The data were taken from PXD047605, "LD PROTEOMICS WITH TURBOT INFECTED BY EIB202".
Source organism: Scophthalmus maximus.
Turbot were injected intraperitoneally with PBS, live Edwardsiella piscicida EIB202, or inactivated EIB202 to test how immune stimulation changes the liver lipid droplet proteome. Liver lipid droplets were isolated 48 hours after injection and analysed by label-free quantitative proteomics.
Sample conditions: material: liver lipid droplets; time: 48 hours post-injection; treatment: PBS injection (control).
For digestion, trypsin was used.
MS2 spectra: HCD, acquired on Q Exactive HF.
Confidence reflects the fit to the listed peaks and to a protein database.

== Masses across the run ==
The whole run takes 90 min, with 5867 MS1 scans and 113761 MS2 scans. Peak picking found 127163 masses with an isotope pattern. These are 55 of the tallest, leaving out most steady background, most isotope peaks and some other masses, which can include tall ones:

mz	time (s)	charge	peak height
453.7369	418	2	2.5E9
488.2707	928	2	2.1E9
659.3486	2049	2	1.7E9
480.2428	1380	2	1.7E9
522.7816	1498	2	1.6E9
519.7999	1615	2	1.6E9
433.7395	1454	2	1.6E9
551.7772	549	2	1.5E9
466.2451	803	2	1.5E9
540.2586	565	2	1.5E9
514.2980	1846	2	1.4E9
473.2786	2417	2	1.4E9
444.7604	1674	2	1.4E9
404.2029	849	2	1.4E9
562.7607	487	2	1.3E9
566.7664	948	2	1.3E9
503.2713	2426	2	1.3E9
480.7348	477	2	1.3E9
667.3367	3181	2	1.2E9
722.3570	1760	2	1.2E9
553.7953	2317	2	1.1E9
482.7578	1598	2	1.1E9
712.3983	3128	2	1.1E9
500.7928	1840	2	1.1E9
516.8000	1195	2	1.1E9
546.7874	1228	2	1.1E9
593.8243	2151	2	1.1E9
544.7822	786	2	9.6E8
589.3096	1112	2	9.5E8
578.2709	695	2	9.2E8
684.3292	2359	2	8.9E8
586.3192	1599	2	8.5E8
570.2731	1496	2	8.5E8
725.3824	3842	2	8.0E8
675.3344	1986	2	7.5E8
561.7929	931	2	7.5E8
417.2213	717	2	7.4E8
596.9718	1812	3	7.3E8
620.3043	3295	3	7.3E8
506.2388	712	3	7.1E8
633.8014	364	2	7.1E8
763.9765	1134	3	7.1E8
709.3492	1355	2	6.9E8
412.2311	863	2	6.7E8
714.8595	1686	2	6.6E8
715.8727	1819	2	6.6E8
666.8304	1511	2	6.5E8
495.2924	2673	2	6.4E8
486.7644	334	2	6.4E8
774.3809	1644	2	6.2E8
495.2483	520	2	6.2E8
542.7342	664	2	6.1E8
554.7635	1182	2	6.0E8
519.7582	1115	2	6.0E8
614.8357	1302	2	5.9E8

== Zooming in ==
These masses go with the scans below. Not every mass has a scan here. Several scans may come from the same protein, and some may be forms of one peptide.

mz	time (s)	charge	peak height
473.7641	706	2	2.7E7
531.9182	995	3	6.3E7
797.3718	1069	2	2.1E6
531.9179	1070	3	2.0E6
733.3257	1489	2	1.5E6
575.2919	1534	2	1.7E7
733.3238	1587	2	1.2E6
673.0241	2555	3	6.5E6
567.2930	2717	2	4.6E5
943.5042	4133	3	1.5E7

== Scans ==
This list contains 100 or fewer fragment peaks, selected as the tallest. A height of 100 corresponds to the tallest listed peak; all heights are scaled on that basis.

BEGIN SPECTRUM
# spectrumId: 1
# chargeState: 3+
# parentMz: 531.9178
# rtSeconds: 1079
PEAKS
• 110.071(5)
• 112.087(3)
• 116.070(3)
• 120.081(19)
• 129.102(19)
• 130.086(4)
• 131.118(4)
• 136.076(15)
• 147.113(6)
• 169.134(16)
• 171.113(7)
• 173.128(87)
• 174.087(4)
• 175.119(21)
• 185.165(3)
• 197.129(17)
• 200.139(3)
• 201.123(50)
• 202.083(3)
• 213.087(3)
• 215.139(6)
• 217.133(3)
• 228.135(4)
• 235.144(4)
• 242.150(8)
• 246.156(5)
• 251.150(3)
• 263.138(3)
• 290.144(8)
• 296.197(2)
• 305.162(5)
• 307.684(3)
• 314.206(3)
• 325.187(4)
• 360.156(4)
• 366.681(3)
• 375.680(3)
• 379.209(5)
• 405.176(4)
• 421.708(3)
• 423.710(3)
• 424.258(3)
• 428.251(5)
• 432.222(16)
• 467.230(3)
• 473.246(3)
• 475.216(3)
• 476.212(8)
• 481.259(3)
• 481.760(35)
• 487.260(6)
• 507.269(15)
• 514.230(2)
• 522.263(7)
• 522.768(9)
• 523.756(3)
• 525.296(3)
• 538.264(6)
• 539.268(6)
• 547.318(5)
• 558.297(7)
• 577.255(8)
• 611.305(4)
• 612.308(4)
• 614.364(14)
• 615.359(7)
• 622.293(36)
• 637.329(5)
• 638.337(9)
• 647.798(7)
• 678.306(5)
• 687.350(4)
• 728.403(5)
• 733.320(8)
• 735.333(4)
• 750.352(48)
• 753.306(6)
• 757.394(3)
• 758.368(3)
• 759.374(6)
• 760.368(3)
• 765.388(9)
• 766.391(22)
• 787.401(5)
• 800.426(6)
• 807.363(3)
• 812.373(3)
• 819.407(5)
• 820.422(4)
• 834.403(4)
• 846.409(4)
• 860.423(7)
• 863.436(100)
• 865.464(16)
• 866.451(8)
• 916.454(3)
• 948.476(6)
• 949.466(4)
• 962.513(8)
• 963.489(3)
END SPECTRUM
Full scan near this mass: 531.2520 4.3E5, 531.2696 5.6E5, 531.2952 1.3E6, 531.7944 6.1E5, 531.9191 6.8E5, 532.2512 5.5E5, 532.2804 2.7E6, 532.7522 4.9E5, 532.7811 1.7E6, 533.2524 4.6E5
Ranked matches:
1. KLGEPFDETTADDR	very likely
From: Cellular retinoic acid-binding protein 1 (fabp4a, A0A6A4RXL0)
Explained peaks: y1 at 175.12, imm(F) at 120.08, y5 at 577.26, y13^2 at 733.32, y2 at 290.14, y4 at 476.21, y6 at 678.31, b7 at 787.40, b4 at 428.25, y3 at 405.18, y7 at 807.36, b8 at 916.45, b5 at 525.30, imm(R-NH3) at 112.09

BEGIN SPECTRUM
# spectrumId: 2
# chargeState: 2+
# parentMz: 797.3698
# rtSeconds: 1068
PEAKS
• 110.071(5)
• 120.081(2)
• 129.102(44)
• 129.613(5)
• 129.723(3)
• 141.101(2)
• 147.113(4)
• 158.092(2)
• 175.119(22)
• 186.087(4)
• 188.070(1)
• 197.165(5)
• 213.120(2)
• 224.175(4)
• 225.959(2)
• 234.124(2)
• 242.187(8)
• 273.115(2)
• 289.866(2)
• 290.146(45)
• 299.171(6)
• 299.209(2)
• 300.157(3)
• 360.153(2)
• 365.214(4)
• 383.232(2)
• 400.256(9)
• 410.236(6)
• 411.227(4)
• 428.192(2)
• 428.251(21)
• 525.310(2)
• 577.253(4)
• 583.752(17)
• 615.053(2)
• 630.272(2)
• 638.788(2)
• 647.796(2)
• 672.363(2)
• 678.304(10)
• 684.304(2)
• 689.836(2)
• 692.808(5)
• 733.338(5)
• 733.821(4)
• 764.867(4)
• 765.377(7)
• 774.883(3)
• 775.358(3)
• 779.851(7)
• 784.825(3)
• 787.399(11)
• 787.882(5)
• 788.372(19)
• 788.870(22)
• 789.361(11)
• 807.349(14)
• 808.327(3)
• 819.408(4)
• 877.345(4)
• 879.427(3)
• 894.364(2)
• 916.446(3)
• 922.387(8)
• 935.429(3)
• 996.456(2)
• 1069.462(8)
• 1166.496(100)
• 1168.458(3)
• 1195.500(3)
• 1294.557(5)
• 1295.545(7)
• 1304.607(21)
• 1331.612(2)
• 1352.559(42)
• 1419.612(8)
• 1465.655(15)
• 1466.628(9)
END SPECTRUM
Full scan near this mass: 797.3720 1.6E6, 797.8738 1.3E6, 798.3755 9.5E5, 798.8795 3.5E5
The same neutral mass as scan 1, at another charge and at about the same time. The peaks in common include that scan's b4, b7, b8, y1, y2, y5, y6 and y7.
Ranked matches:
1. KLGEPFDETTADDR	near certain
From: Cellular retinoic acid-binding protein 1 (fabp4a, A0A6A4RXL0)
Explained peaks: y10 at 1166.50, y2 at 290.15, y12 at 1352.56, prec-NH3^2 at 788.87, y1 at 175.12, b4 at 428.25, b12 at 1304.61, prec-H2O^2 at 788.37, y10^2 at 583.75, y13 at 1465.66, y7 at 807.35, b7 at 787.40, y6 at 678.30, a4 at 400.26, b2 at 242.19, y9 at 1069.46, y8 at 922.39, b13 at 1419.61, y11 at 1295.55, b4-H2O at 410.24, y13^2 at 733.34, y5 at 577.25, b4-NH3 at 411.23, b2-H2O at 224.18, int(LGE) at 300.16, b8 at 916.45, y1-NH3 at 158.09, b5 at 525.31, b6 at 672.36, y2-NH3 at 273.12, b3 at 299.21, int(PFD) at 360.15, imm(F) at 120.08

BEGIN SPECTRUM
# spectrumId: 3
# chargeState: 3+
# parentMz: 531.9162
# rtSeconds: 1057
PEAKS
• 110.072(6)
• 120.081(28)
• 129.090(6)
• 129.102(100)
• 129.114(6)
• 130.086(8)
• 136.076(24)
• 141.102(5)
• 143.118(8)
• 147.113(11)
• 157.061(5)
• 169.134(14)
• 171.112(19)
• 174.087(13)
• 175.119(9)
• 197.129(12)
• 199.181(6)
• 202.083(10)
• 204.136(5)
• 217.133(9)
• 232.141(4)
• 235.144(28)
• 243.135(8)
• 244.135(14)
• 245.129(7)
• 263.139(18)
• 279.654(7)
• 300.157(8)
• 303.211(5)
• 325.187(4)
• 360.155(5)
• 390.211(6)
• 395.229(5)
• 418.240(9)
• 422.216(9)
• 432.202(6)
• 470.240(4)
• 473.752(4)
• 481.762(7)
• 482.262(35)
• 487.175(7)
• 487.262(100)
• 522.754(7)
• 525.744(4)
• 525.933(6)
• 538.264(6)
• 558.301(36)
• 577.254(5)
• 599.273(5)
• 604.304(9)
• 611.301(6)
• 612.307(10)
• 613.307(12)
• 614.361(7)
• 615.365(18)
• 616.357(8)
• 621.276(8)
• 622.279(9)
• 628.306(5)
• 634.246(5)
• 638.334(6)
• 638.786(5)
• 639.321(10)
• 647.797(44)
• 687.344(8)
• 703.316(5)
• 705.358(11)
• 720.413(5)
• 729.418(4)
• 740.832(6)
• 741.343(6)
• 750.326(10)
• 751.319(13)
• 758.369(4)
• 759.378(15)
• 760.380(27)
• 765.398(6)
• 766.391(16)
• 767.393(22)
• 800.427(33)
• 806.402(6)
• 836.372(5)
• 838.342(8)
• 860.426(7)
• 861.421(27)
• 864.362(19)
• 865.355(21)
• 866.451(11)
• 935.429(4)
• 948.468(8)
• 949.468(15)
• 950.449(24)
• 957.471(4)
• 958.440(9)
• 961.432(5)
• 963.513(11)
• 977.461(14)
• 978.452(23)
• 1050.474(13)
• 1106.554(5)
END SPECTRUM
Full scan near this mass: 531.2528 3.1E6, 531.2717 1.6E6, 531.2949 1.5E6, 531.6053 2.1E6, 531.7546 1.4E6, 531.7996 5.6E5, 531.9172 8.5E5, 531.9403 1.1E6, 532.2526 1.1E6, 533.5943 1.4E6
Ranked matches:
1. LGEPFDETTADDRK	near certain
From: Cellular retinoic acid-binding protein 1 (fabp4a, A0A6A4RXL0)
Explained peaks: y1-H2O at 129.10, y11^2 at 647.80, imm(F) at 120.08, b2 at 171.11, y9 at 1050.47, y1 at 147.11, y6 at 705.36, y3 at 418.24, y5 at 604.30, y1-NH3 at 130.09, a2 at 143.12, b3 at 300.16, y6-H2O at 687.34, y7 at 806.40, imm(R) at 129.11, y13^2 at 740.83, y11^3 at 432.20, y2 at 303.21, y11-H2O^2 at 638.79, y10^2 at 599.27, y12-H2O^2 at 703.32, y8 at 935.43, y9^2 at 525.74

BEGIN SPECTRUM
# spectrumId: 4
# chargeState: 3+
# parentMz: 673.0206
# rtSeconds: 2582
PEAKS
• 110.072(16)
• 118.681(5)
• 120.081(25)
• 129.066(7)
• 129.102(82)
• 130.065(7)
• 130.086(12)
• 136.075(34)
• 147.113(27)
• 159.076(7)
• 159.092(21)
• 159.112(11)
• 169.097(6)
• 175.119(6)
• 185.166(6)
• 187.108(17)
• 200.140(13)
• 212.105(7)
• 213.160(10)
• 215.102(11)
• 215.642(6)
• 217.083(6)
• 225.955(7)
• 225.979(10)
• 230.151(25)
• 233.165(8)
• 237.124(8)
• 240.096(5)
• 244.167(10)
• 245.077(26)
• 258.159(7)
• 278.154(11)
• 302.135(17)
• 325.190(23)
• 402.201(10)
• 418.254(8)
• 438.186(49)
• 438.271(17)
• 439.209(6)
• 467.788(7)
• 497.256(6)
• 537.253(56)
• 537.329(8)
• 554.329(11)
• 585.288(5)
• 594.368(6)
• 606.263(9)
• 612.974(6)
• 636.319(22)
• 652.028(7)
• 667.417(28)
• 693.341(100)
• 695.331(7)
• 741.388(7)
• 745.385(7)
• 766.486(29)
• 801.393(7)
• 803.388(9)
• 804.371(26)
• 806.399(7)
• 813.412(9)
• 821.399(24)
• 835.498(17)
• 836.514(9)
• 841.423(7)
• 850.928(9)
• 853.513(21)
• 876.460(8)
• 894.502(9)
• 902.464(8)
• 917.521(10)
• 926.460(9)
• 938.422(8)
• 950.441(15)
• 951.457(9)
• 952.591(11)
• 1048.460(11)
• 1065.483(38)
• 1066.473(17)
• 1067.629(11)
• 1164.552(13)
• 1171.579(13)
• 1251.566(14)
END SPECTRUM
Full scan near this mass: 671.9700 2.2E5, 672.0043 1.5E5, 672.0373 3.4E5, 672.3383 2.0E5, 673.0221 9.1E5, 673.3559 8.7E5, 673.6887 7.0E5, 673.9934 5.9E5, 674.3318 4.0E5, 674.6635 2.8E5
Ranked matches:
1. TKPNLIVSVDEQGVVC[Carbamidomethyl]MK	near certain
From: Cellular retinoic acid-binding protein 1 (fabp4a, A0A6A4RXL0)
Explained peaks: y6 at 693.34, y1-H2O at 129.10, y4 at 537.25, y3 at 438.19, y9 at 1065.48, b7 at 766.49, b6 at 667.42, y1 at 147.11, y7-NH3 at 804.37, int(DE) at 245.08, b2 at 230.15, y7 at 821.40, int(PNL) at 325.19, y5 at 636.32, b8 at 853.51, int(PNLI) at 438.27, int(SVD) at 302.14, b8-H2O at 835.50, int(VS) at 187.11, y8 at 950.44, y11 at 1251.57, y10 at 1164.55, y1-NH3 at 130.09, y9-NH3 at 1048.46, int(VD) at 215.10, y2 at 278.15, b5 at 554.33, b9 at 952.59, int(VS-CO) at 159.11, b10 at 1067.63, int(IV) at 213.16, b8-H2O^2 at 418.25, int(PN) at 212.11, b9-H2O^2 at 467.79, int(DE-CO) at 217.08, int(IV-CO) at 185.17, int(VS-H2O) at 169.10

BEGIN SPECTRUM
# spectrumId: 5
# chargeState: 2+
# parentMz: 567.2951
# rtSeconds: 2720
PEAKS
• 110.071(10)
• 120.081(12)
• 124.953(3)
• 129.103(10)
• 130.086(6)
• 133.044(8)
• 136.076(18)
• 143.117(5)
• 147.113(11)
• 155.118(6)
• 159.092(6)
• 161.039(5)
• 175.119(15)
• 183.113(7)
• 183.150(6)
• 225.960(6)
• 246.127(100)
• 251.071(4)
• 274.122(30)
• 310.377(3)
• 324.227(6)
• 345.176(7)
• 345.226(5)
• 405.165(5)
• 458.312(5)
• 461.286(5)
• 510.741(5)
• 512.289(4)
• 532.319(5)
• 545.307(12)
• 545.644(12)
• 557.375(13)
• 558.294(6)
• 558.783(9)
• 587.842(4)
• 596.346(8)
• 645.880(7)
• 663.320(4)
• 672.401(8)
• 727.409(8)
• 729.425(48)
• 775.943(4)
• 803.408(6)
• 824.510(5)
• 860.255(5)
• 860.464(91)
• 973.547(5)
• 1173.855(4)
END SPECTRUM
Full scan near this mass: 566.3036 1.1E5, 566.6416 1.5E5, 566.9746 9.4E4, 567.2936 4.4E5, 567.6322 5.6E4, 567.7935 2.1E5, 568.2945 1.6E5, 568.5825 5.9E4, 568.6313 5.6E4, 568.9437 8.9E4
Ranked matches:
1. C[Carbamidomethyl]IMGDVIAVR	near certain
From: Cellular retinoic acid-binding protein 1 (fabp4a, A0A6A4RXL0)
Explained peaks: a2 at 246.13, y8 at 860.46, y7 at 729.43, b2 at 274.12, y1 at 175.12, y5 at 557.38, prec-NH3^2 at 558.78, a1 at 133.04, y6 at 672.40, prec-H2O^2 at 558.29, y9 at 973.55, y4 at 458.31, y3 at 345.23, b3 at 405.17

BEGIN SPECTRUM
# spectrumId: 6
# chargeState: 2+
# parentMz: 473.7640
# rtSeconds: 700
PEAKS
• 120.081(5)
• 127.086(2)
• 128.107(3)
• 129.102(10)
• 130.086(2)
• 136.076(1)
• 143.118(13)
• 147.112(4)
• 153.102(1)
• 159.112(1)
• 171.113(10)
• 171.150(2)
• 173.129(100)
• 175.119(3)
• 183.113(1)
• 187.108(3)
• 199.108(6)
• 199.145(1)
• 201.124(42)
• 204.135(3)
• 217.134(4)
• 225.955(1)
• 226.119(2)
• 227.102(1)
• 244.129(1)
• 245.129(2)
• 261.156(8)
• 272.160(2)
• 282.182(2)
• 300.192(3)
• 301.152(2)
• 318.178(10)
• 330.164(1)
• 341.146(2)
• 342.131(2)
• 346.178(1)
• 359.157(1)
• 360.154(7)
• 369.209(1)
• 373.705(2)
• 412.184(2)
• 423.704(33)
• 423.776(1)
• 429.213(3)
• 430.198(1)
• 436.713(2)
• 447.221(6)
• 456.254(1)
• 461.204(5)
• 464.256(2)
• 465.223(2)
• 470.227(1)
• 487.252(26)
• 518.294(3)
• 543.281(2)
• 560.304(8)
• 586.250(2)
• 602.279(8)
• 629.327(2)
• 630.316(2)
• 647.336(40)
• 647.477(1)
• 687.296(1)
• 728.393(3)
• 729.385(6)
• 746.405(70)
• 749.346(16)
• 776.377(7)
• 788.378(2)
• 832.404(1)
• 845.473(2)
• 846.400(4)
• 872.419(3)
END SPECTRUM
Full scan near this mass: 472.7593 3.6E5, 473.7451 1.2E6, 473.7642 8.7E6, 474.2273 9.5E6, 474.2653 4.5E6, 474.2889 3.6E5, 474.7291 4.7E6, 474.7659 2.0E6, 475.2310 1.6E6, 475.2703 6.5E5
Ranked matches:
1. TVVSLENGK	near certain
From: Cellular retinoic acid-binding protein 1 (fabp4a, A0A6A4RXL0)
Explained peaks: a2 at 173.13, y7 at 746.41, b2 at 201.12, y6 at 647.34, y3 at 318.18, y1-H2O at 129.10, y5 at 560.30, y4 at 447.22, y7-NH3 at 729.39, y1 at 147.11, b3 at 300.19, y7-H2O at 728.39, y2 at 204.14, y4-H2O at 429.21, y2-NH3 at 187.11, y8 at 845.47, y1-NH3 at 130.09, y5-NH3 at 543.28, y3-NH3 at 301.15, y6-NH3 at 630.32, y7^2 at 373.71, int(VV-CO) at 171.15, b3-H2O at 282.18, y6-H2O at 629.33, b2-H2O at 183.11, y4-NH3 at 430.20, int(VV) at 199.15, int(SLE) at 330.16

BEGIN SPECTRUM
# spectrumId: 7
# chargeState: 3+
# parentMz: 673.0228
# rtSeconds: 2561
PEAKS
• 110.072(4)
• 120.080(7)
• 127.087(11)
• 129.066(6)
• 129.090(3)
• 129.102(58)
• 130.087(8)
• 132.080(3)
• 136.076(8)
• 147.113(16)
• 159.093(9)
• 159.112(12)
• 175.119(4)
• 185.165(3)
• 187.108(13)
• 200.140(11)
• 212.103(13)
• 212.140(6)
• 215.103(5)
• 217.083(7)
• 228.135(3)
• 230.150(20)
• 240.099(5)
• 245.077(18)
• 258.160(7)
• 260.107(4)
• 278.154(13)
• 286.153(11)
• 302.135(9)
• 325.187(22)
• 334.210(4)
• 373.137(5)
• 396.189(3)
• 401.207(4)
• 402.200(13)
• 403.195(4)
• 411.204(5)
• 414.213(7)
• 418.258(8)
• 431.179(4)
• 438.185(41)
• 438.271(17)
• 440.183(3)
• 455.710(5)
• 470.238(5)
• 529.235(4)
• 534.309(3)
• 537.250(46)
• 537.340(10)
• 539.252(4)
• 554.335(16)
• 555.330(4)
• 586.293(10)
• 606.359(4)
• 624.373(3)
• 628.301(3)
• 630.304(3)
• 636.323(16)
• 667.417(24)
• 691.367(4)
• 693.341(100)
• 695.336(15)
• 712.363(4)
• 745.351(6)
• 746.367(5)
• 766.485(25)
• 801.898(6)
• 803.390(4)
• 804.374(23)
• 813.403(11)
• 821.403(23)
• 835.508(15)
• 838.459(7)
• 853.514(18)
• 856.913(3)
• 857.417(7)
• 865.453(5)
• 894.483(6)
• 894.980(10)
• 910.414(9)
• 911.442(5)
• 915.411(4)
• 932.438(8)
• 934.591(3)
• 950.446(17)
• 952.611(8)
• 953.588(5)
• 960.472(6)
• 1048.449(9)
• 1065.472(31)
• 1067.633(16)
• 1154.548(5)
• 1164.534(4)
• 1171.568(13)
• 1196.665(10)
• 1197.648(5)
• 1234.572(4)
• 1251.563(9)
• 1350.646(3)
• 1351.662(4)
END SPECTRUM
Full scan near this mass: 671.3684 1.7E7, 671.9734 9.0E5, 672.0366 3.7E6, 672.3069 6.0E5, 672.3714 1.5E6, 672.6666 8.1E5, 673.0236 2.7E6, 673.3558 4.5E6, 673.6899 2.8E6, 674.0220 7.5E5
Same precursor as scan 4 and at about the same time. Shared peaks include that scan's y4, y5, y6, y7, y8, y9, y10 and y11.
Ranked matches:
1. TKPNLIVSVDEQGVVC[Carbamidomethyl]MK	near certain
From: Cellular retinoic acid-binding protein 1 (fabp4a, A0A6A4RXL0)
Explained peaks: y6 at 693.34, y1-H2O at 129.10, y4 at 537.25, y3 at 438.19, y9 at 1065.47, b7 at 766.49, b6 at 667.42, y7 at 821.40, y7-NH3 at 804.37, int(PNL) at 325.19, b2 at 230.15, b8 at 853.51, int(DE) at 245.08, y8 at 950.45, int(PNLI) at 438.27, y5 at 636.32, y1 at 147.11, b5 at 554.34, b8-H2O at 835.51, int(PN) at 212.10, int(VS) at 187.11, y2 at 278.15, int(VS-CO) at 159.11, int(NL-CO) at 200.14, int(PNLIV) at 537.34, b11 at 1196.67, y9-NH3 at 1048.45, y11 at 1251.56, int(SVD) at 302.14, b8-H2O^2 at 418.26, y8-H2O at 932.44, y1-NH3 at 130.09, int(DE-CO) at 217.08, b2-H2O at 212.14, int(DEQ) at 373.14, int(VD) at 215.10, y7^2 at 411.20, b6^2 at 334.21, int(VC[Carbamidomethyl]) at 260.11, int(SVDE) at 431.18, y10 at 1164.53, int(VSVD) at 401.21, b13^2 at 691.37, y12 at 1350.65, b10^2 at 534.31, int(PNLIVS) at 624.37, int(NL) at 228.14

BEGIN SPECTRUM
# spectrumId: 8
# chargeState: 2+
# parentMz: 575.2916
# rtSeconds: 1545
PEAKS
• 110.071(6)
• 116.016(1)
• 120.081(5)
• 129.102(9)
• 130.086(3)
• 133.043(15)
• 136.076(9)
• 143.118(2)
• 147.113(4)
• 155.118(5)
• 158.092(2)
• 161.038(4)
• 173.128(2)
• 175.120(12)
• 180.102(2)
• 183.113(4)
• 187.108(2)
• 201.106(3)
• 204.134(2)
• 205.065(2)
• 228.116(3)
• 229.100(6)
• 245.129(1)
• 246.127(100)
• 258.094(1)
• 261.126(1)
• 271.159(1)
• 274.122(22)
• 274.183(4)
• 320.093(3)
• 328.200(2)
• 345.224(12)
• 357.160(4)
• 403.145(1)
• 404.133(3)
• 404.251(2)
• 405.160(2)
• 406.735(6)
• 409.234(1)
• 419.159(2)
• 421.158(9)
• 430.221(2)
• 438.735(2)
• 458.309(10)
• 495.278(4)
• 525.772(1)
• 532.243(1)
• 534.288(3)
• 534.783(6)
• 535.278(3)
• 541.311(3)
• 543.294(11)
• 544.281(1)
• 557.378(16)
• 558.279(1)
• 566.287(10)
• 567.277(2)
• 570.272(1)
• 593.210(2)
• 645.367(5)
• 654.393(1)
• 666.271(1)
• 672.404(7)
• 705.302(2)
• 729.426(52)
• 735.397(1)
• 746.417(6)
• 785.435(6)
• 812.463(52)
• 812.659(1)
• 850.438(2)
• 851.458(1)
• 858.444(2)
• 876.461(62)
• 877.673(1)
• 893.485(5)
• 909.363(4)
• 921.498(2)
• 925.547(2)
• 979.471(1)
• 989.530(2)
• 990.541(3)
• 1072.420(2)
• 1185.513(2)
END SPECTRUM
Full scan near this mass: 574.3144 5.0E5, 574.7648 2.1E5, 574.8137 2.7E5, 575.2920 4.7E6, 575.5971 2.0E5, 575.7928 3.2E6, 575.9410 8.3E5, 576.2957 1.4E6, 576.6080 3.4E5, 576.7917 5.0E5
Relative to scan 5, the neutral mass is about 15.99 Da heavier. The peaks in common include that scan's b2, y1, y3, y4, y5, y6 and y7. Moved by the same mass: scan 5's b3 to 421.16, y8 to 876.46.
Ranked matches:
1. C[Carbamidomethyl]IM[Oxidation]GDVIAVR	near certain
From: Cellular retinoic acid-binding protein 1 (fabp4a, A0A6A4RXL0)
Explained peaks: a2 at 246.13, y8 at 876.46, y7 at 729.43, y8-CH4SO at 812.46, b2 at 274.12, y5 at 557.38, a1 at 133.04, y1 at 175.12, y3 at 345.22, prec-CH4SO^2 at 543.29, prec-H2O^2 at 566.29, y4 at 458.31, b3 at 421.16, y6 at 672.40, y8-CH4SO^2 at 406.74, y9^2 at 495.28, b3-CH4SO at 357.16, int(M[Oxidation]GD) at 320.09, y8^2 at 438.74, int(M[Oxidation]G) at 205.07, y8-H2O at 858.44, y9-CH4SO at 925.55, b5 at 593.21, y3-NH3 at 328.20, y8-NH3^2 at 430.22, int(M[Oxidation]GDV) at 419.16, y1-NH3 at 158.09, b3-H2O at 403.15, int(IM[Oxidation]) at 261.13, y6-H2O at 654.39
Apparently also in the isolation window: C[Carbamidomethyl]PFTGNVSIR (2+, m/z 575.79): b3 at 405.16, y6 at 645.37, y7 at 746.42, y8 at 893.49, y9 at 990.54

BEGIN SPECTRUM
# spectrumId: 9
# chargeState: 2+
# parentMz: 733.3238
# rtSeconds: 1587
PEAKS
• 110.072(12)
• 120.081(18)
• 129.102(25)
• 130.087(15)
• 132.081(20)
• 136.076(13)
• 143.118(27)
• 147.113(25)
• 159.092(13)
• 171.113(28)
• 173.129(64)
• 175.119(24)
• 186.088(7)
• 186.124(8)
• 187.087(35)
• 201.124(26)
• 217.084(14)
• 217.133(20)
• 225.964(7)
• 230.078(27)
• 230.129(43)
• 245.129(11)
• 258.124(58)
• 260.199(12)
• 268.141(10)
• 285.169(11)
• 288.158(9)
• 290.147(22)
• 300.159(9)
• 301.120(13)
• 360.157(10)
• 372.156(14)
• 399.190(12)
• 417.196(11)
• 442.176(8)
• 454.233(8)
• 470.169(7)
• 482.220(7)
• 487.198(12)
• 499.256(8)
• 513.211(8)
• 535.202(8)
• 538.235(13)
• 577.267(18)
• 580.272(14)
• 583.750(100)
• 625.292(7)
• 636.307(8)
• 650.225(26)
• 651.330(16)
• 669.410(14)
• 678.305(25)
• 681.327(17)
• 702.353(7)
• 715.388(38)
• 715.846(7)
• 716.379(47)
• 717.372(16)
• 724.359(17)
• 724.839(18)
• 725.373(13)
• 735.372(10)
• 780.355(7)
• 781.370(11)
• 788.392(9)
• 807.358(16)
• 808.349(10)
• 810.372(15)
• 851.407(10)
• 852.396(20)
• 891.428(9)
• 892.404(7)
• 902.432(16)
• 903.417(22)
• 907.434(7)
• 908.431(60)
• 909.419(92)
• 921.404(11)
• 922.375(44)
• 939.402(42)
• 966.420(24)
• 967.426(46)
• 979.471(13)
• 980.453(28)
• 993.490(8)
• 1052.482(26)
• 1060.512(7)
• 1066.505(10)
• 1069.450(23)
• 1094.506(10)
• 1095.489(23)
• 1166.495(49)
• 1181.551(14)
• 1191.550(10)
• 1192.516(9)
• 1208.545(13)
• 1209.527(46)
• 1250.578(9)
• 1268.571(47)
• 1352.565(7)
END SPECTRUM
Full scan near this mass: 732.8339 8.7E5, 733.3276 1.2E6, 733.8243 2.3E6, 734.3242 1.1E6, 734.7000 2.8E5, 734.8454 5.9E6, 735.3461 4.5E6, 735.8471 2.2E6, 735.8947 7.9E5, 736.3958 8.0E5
Compared with scan 2, this peptide measures about 128.09 Da lighter. The peaks in common include scan 2's y5, y6, y7, y8, y9, y10, y10^2 and y12. Shifted by that mass: that scan's b3 to 171.11 (b2 here), b4 to 300.16 (b3 here).
Ranked matches:
1. LGEPFDETTADDR	near certain
From: Cellular retinoic acid-binding protein 1 (fabp4a, A0A6A4RXL0)
Explained peaks: y10^2 at 583.75, y10 at 1166.50, y8 at 922.38, b2 at 171.11, a2 at 143.12, y6 at 678.31, y1 at 175.12, y9 at 1069.45, y2 at 290.15, y5 at 577.27, imm(F) at 120.08, y7 at 807.36, int(PFD) at 360.16, b3 at 300.16, y12 at 1352.57

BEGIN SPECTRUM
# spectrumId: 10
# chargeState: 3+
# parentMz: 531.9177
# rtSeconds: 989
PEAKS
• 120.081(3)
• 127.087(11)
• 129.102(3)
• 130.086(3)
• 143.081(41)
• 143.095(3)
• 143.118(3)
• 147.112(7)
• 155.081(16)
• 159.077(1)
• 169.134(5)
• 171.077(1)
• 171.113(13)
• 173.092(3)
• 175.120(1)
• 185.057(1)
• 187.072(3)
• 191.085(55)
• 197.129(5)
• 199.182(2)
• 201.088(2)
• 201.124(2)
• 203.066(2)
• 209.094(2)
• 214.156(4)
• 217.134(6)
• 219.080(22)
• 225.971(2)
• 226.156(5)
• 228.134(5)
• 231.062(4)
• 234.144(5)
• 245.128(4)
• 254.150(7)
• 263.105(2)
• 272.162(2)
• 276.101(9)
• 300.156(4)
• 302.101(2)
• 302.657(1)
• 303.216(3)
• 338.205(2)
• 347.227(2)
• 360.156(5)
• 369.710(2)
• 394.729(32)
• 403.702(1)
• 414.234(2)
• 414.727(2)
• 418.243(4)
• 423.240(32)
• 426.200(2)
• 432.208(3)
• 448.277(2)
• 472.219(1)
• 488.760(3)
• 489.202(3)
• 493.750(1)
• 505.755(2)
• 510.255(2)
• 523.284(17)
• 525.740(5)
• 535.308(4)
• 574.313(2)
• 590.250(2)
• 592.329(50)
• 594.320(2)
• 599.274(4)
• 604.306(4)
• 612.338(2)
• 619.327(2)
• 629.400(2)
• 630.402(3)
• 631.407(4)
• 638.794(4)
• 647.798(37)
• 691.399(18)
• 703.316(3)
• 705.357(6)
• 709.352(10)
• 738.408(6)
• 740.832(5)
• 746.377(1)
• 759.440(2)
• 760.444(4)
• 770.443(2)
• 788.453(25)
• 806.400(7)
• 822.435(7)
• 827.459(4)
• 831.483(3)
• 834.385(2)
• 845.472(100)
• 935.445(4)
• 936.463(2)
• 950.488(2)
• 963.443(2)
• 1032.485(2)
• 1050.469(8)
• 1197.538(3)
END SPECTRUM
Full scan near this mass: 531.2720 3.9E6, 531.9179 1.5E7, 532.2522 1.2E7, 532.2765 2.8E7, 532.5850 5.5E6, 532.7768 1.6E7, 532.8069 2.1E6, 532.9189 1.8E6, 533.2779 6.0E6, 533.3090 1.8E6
The same precursor as scan 3. Recurring here: that scan's y6, y7, y8, y9, y9^2, y10^2, y11^2 and y13^2.
Ranked matches:
1. LGEPFDETTADDRK	near certain
From: Cellular retinoic acid-binding protein 1 (fabp4a, A0A6A4RXL0)
Explained peaks: y11^2 at 647.80, b2 at 171.11, y9 at 1050.47, y1 at 147.11, y7 at 806.40, y6 at 705.36, y9^2 at 525.74, y13^2 at 740.83, y10^2 at 599.27, y5 at 604.31, y8 at 935.45, y11-H2O^2 at 638.79, b3 at 300.16, y3 at 418.24, y1-H2O at 129.10, a2 at 143.12, y10 at 1197.54, y12-H2O^2 at 703.32, imm(F) at 120.08, y1-NH3 at 130.09, y2 at 303.22, a3 at 272.16, y5^2 at 302.66, y7^2 at 403.70

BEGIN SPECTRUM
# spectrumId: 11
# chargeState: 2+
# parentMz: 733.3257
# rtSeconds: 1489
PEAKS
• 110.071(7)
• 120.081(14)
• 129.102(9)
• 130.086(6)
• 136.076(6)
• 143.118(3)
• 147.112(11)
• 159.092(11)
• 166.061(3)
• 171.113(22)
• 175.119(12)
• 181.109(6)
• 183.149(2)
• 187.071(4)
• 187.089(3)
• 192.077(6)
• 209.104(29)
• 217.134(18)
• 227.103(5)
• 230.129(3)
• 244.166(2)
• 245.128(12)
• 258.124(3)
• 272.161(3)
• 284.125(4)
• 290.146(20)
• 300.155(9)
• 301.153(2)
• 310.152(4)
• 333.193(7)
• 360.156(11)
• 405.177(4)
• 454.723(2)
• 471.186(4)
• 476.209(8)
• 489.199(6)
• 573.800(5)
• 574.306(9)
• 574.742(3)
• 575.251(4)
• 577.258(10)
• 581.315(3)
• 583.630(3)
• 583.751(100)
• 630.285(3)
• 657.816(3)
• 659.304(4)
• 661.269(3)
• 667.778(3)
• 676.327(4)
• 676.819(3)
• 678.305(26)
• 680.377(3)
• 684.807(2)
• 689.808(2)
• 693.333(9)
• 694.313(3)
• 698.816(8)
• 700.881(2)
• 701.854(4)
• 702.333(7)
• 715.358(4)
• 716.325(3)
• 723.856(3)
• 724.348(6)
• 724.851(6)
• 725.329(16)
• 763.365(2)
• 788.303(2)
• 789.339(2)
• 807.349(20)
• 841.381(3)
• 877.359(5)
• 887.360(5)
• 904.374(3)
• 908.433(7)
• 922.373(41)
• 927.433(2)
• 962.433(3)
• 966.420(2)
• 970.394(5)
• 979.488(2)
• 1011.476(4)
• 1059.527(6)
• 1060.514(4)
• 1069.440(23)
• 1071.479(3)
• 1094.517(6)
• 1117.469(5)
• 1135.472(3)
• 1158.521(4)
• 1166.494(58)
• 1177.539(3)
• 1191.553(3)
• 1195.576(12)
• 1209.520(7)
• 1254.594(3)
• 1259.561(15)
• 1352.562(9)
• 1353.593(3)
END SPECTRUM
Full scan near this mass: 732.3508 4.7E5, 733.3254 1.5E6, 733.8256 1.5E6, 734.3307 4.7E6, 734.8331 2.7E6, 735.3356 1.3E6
Same precursor as scan 9, but 2 min earlier. Shared peaks include scan 9's y5, y6, y7, y8, y9, y10, y10^2 and y12.
Ranked matches:
1. LGEPFDETTADDR	near certain
From: Cellular retinoic acid-binding protein 1 (fabp4a, A0A6A4RXL0)
Explained peaks: y10^2 at 583.75, y10 at 1166.49, y8 at 922.37, y6 at 678.31, y9 at 1069.44, b2 at 171.11, y7 at 807.35, y2 at 290.15, int(PF-CO) at 217.13, imm(F) at 120.08, y1 at 175.12, int(PF) at 245.13, int(PFD) at 360.16, y5 at 577.26, b3 at 300.16, y12 at 1352.56, y4 at 476.21, int(EPFD) at 489.20, int(EP) at 227.10, y3 at 405.18, int(GE) at 187.07, b6 at 659.30, int(GEP) at 284.13, a2 at 143.12, y10-H2O^2 at 574.74, y12-H2O^2 at 667.78, a3 at 272.16, y7-H2O at 789.34

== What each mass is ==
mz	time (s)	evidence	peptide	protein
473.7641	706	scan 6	TVVSLENGK	fabp4a
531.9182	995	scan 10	LGEPFDETTADDRK	fabp4a
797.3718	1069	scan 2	KLGEPFDETTADDR	fabp4a
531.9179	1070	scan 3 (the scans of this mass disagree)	LGEPFDETTADDRK	fabp4a
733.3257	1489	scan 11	LGEPFDETTADDR	fabp4a
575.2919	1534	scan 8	C[Carbamidomethyl]IM[Oxidation]GDVIAVR	fabp4a
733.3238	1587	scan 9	LGEPFDETTADDR	fabp4a
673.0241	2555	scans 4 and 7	TKPNLIVSVDEQGVVC[Carbamidomethyl]MK	fabp4a
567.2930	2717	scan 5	C[Carbamidomethyl]IMGDVIAVR	fabp4a
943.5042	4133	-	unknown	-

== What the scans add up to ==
- Scans 1, 2, 3, 4, 5, 6, 7, 8, 9, 10 and 11: 6 peptides of Cellular retinoic acid-binding protein 1 (fabp4a, A0A6A4RXL0). These scans cover residues 37-54, 67-81, 84-92 and 119-128 of its 134 residues.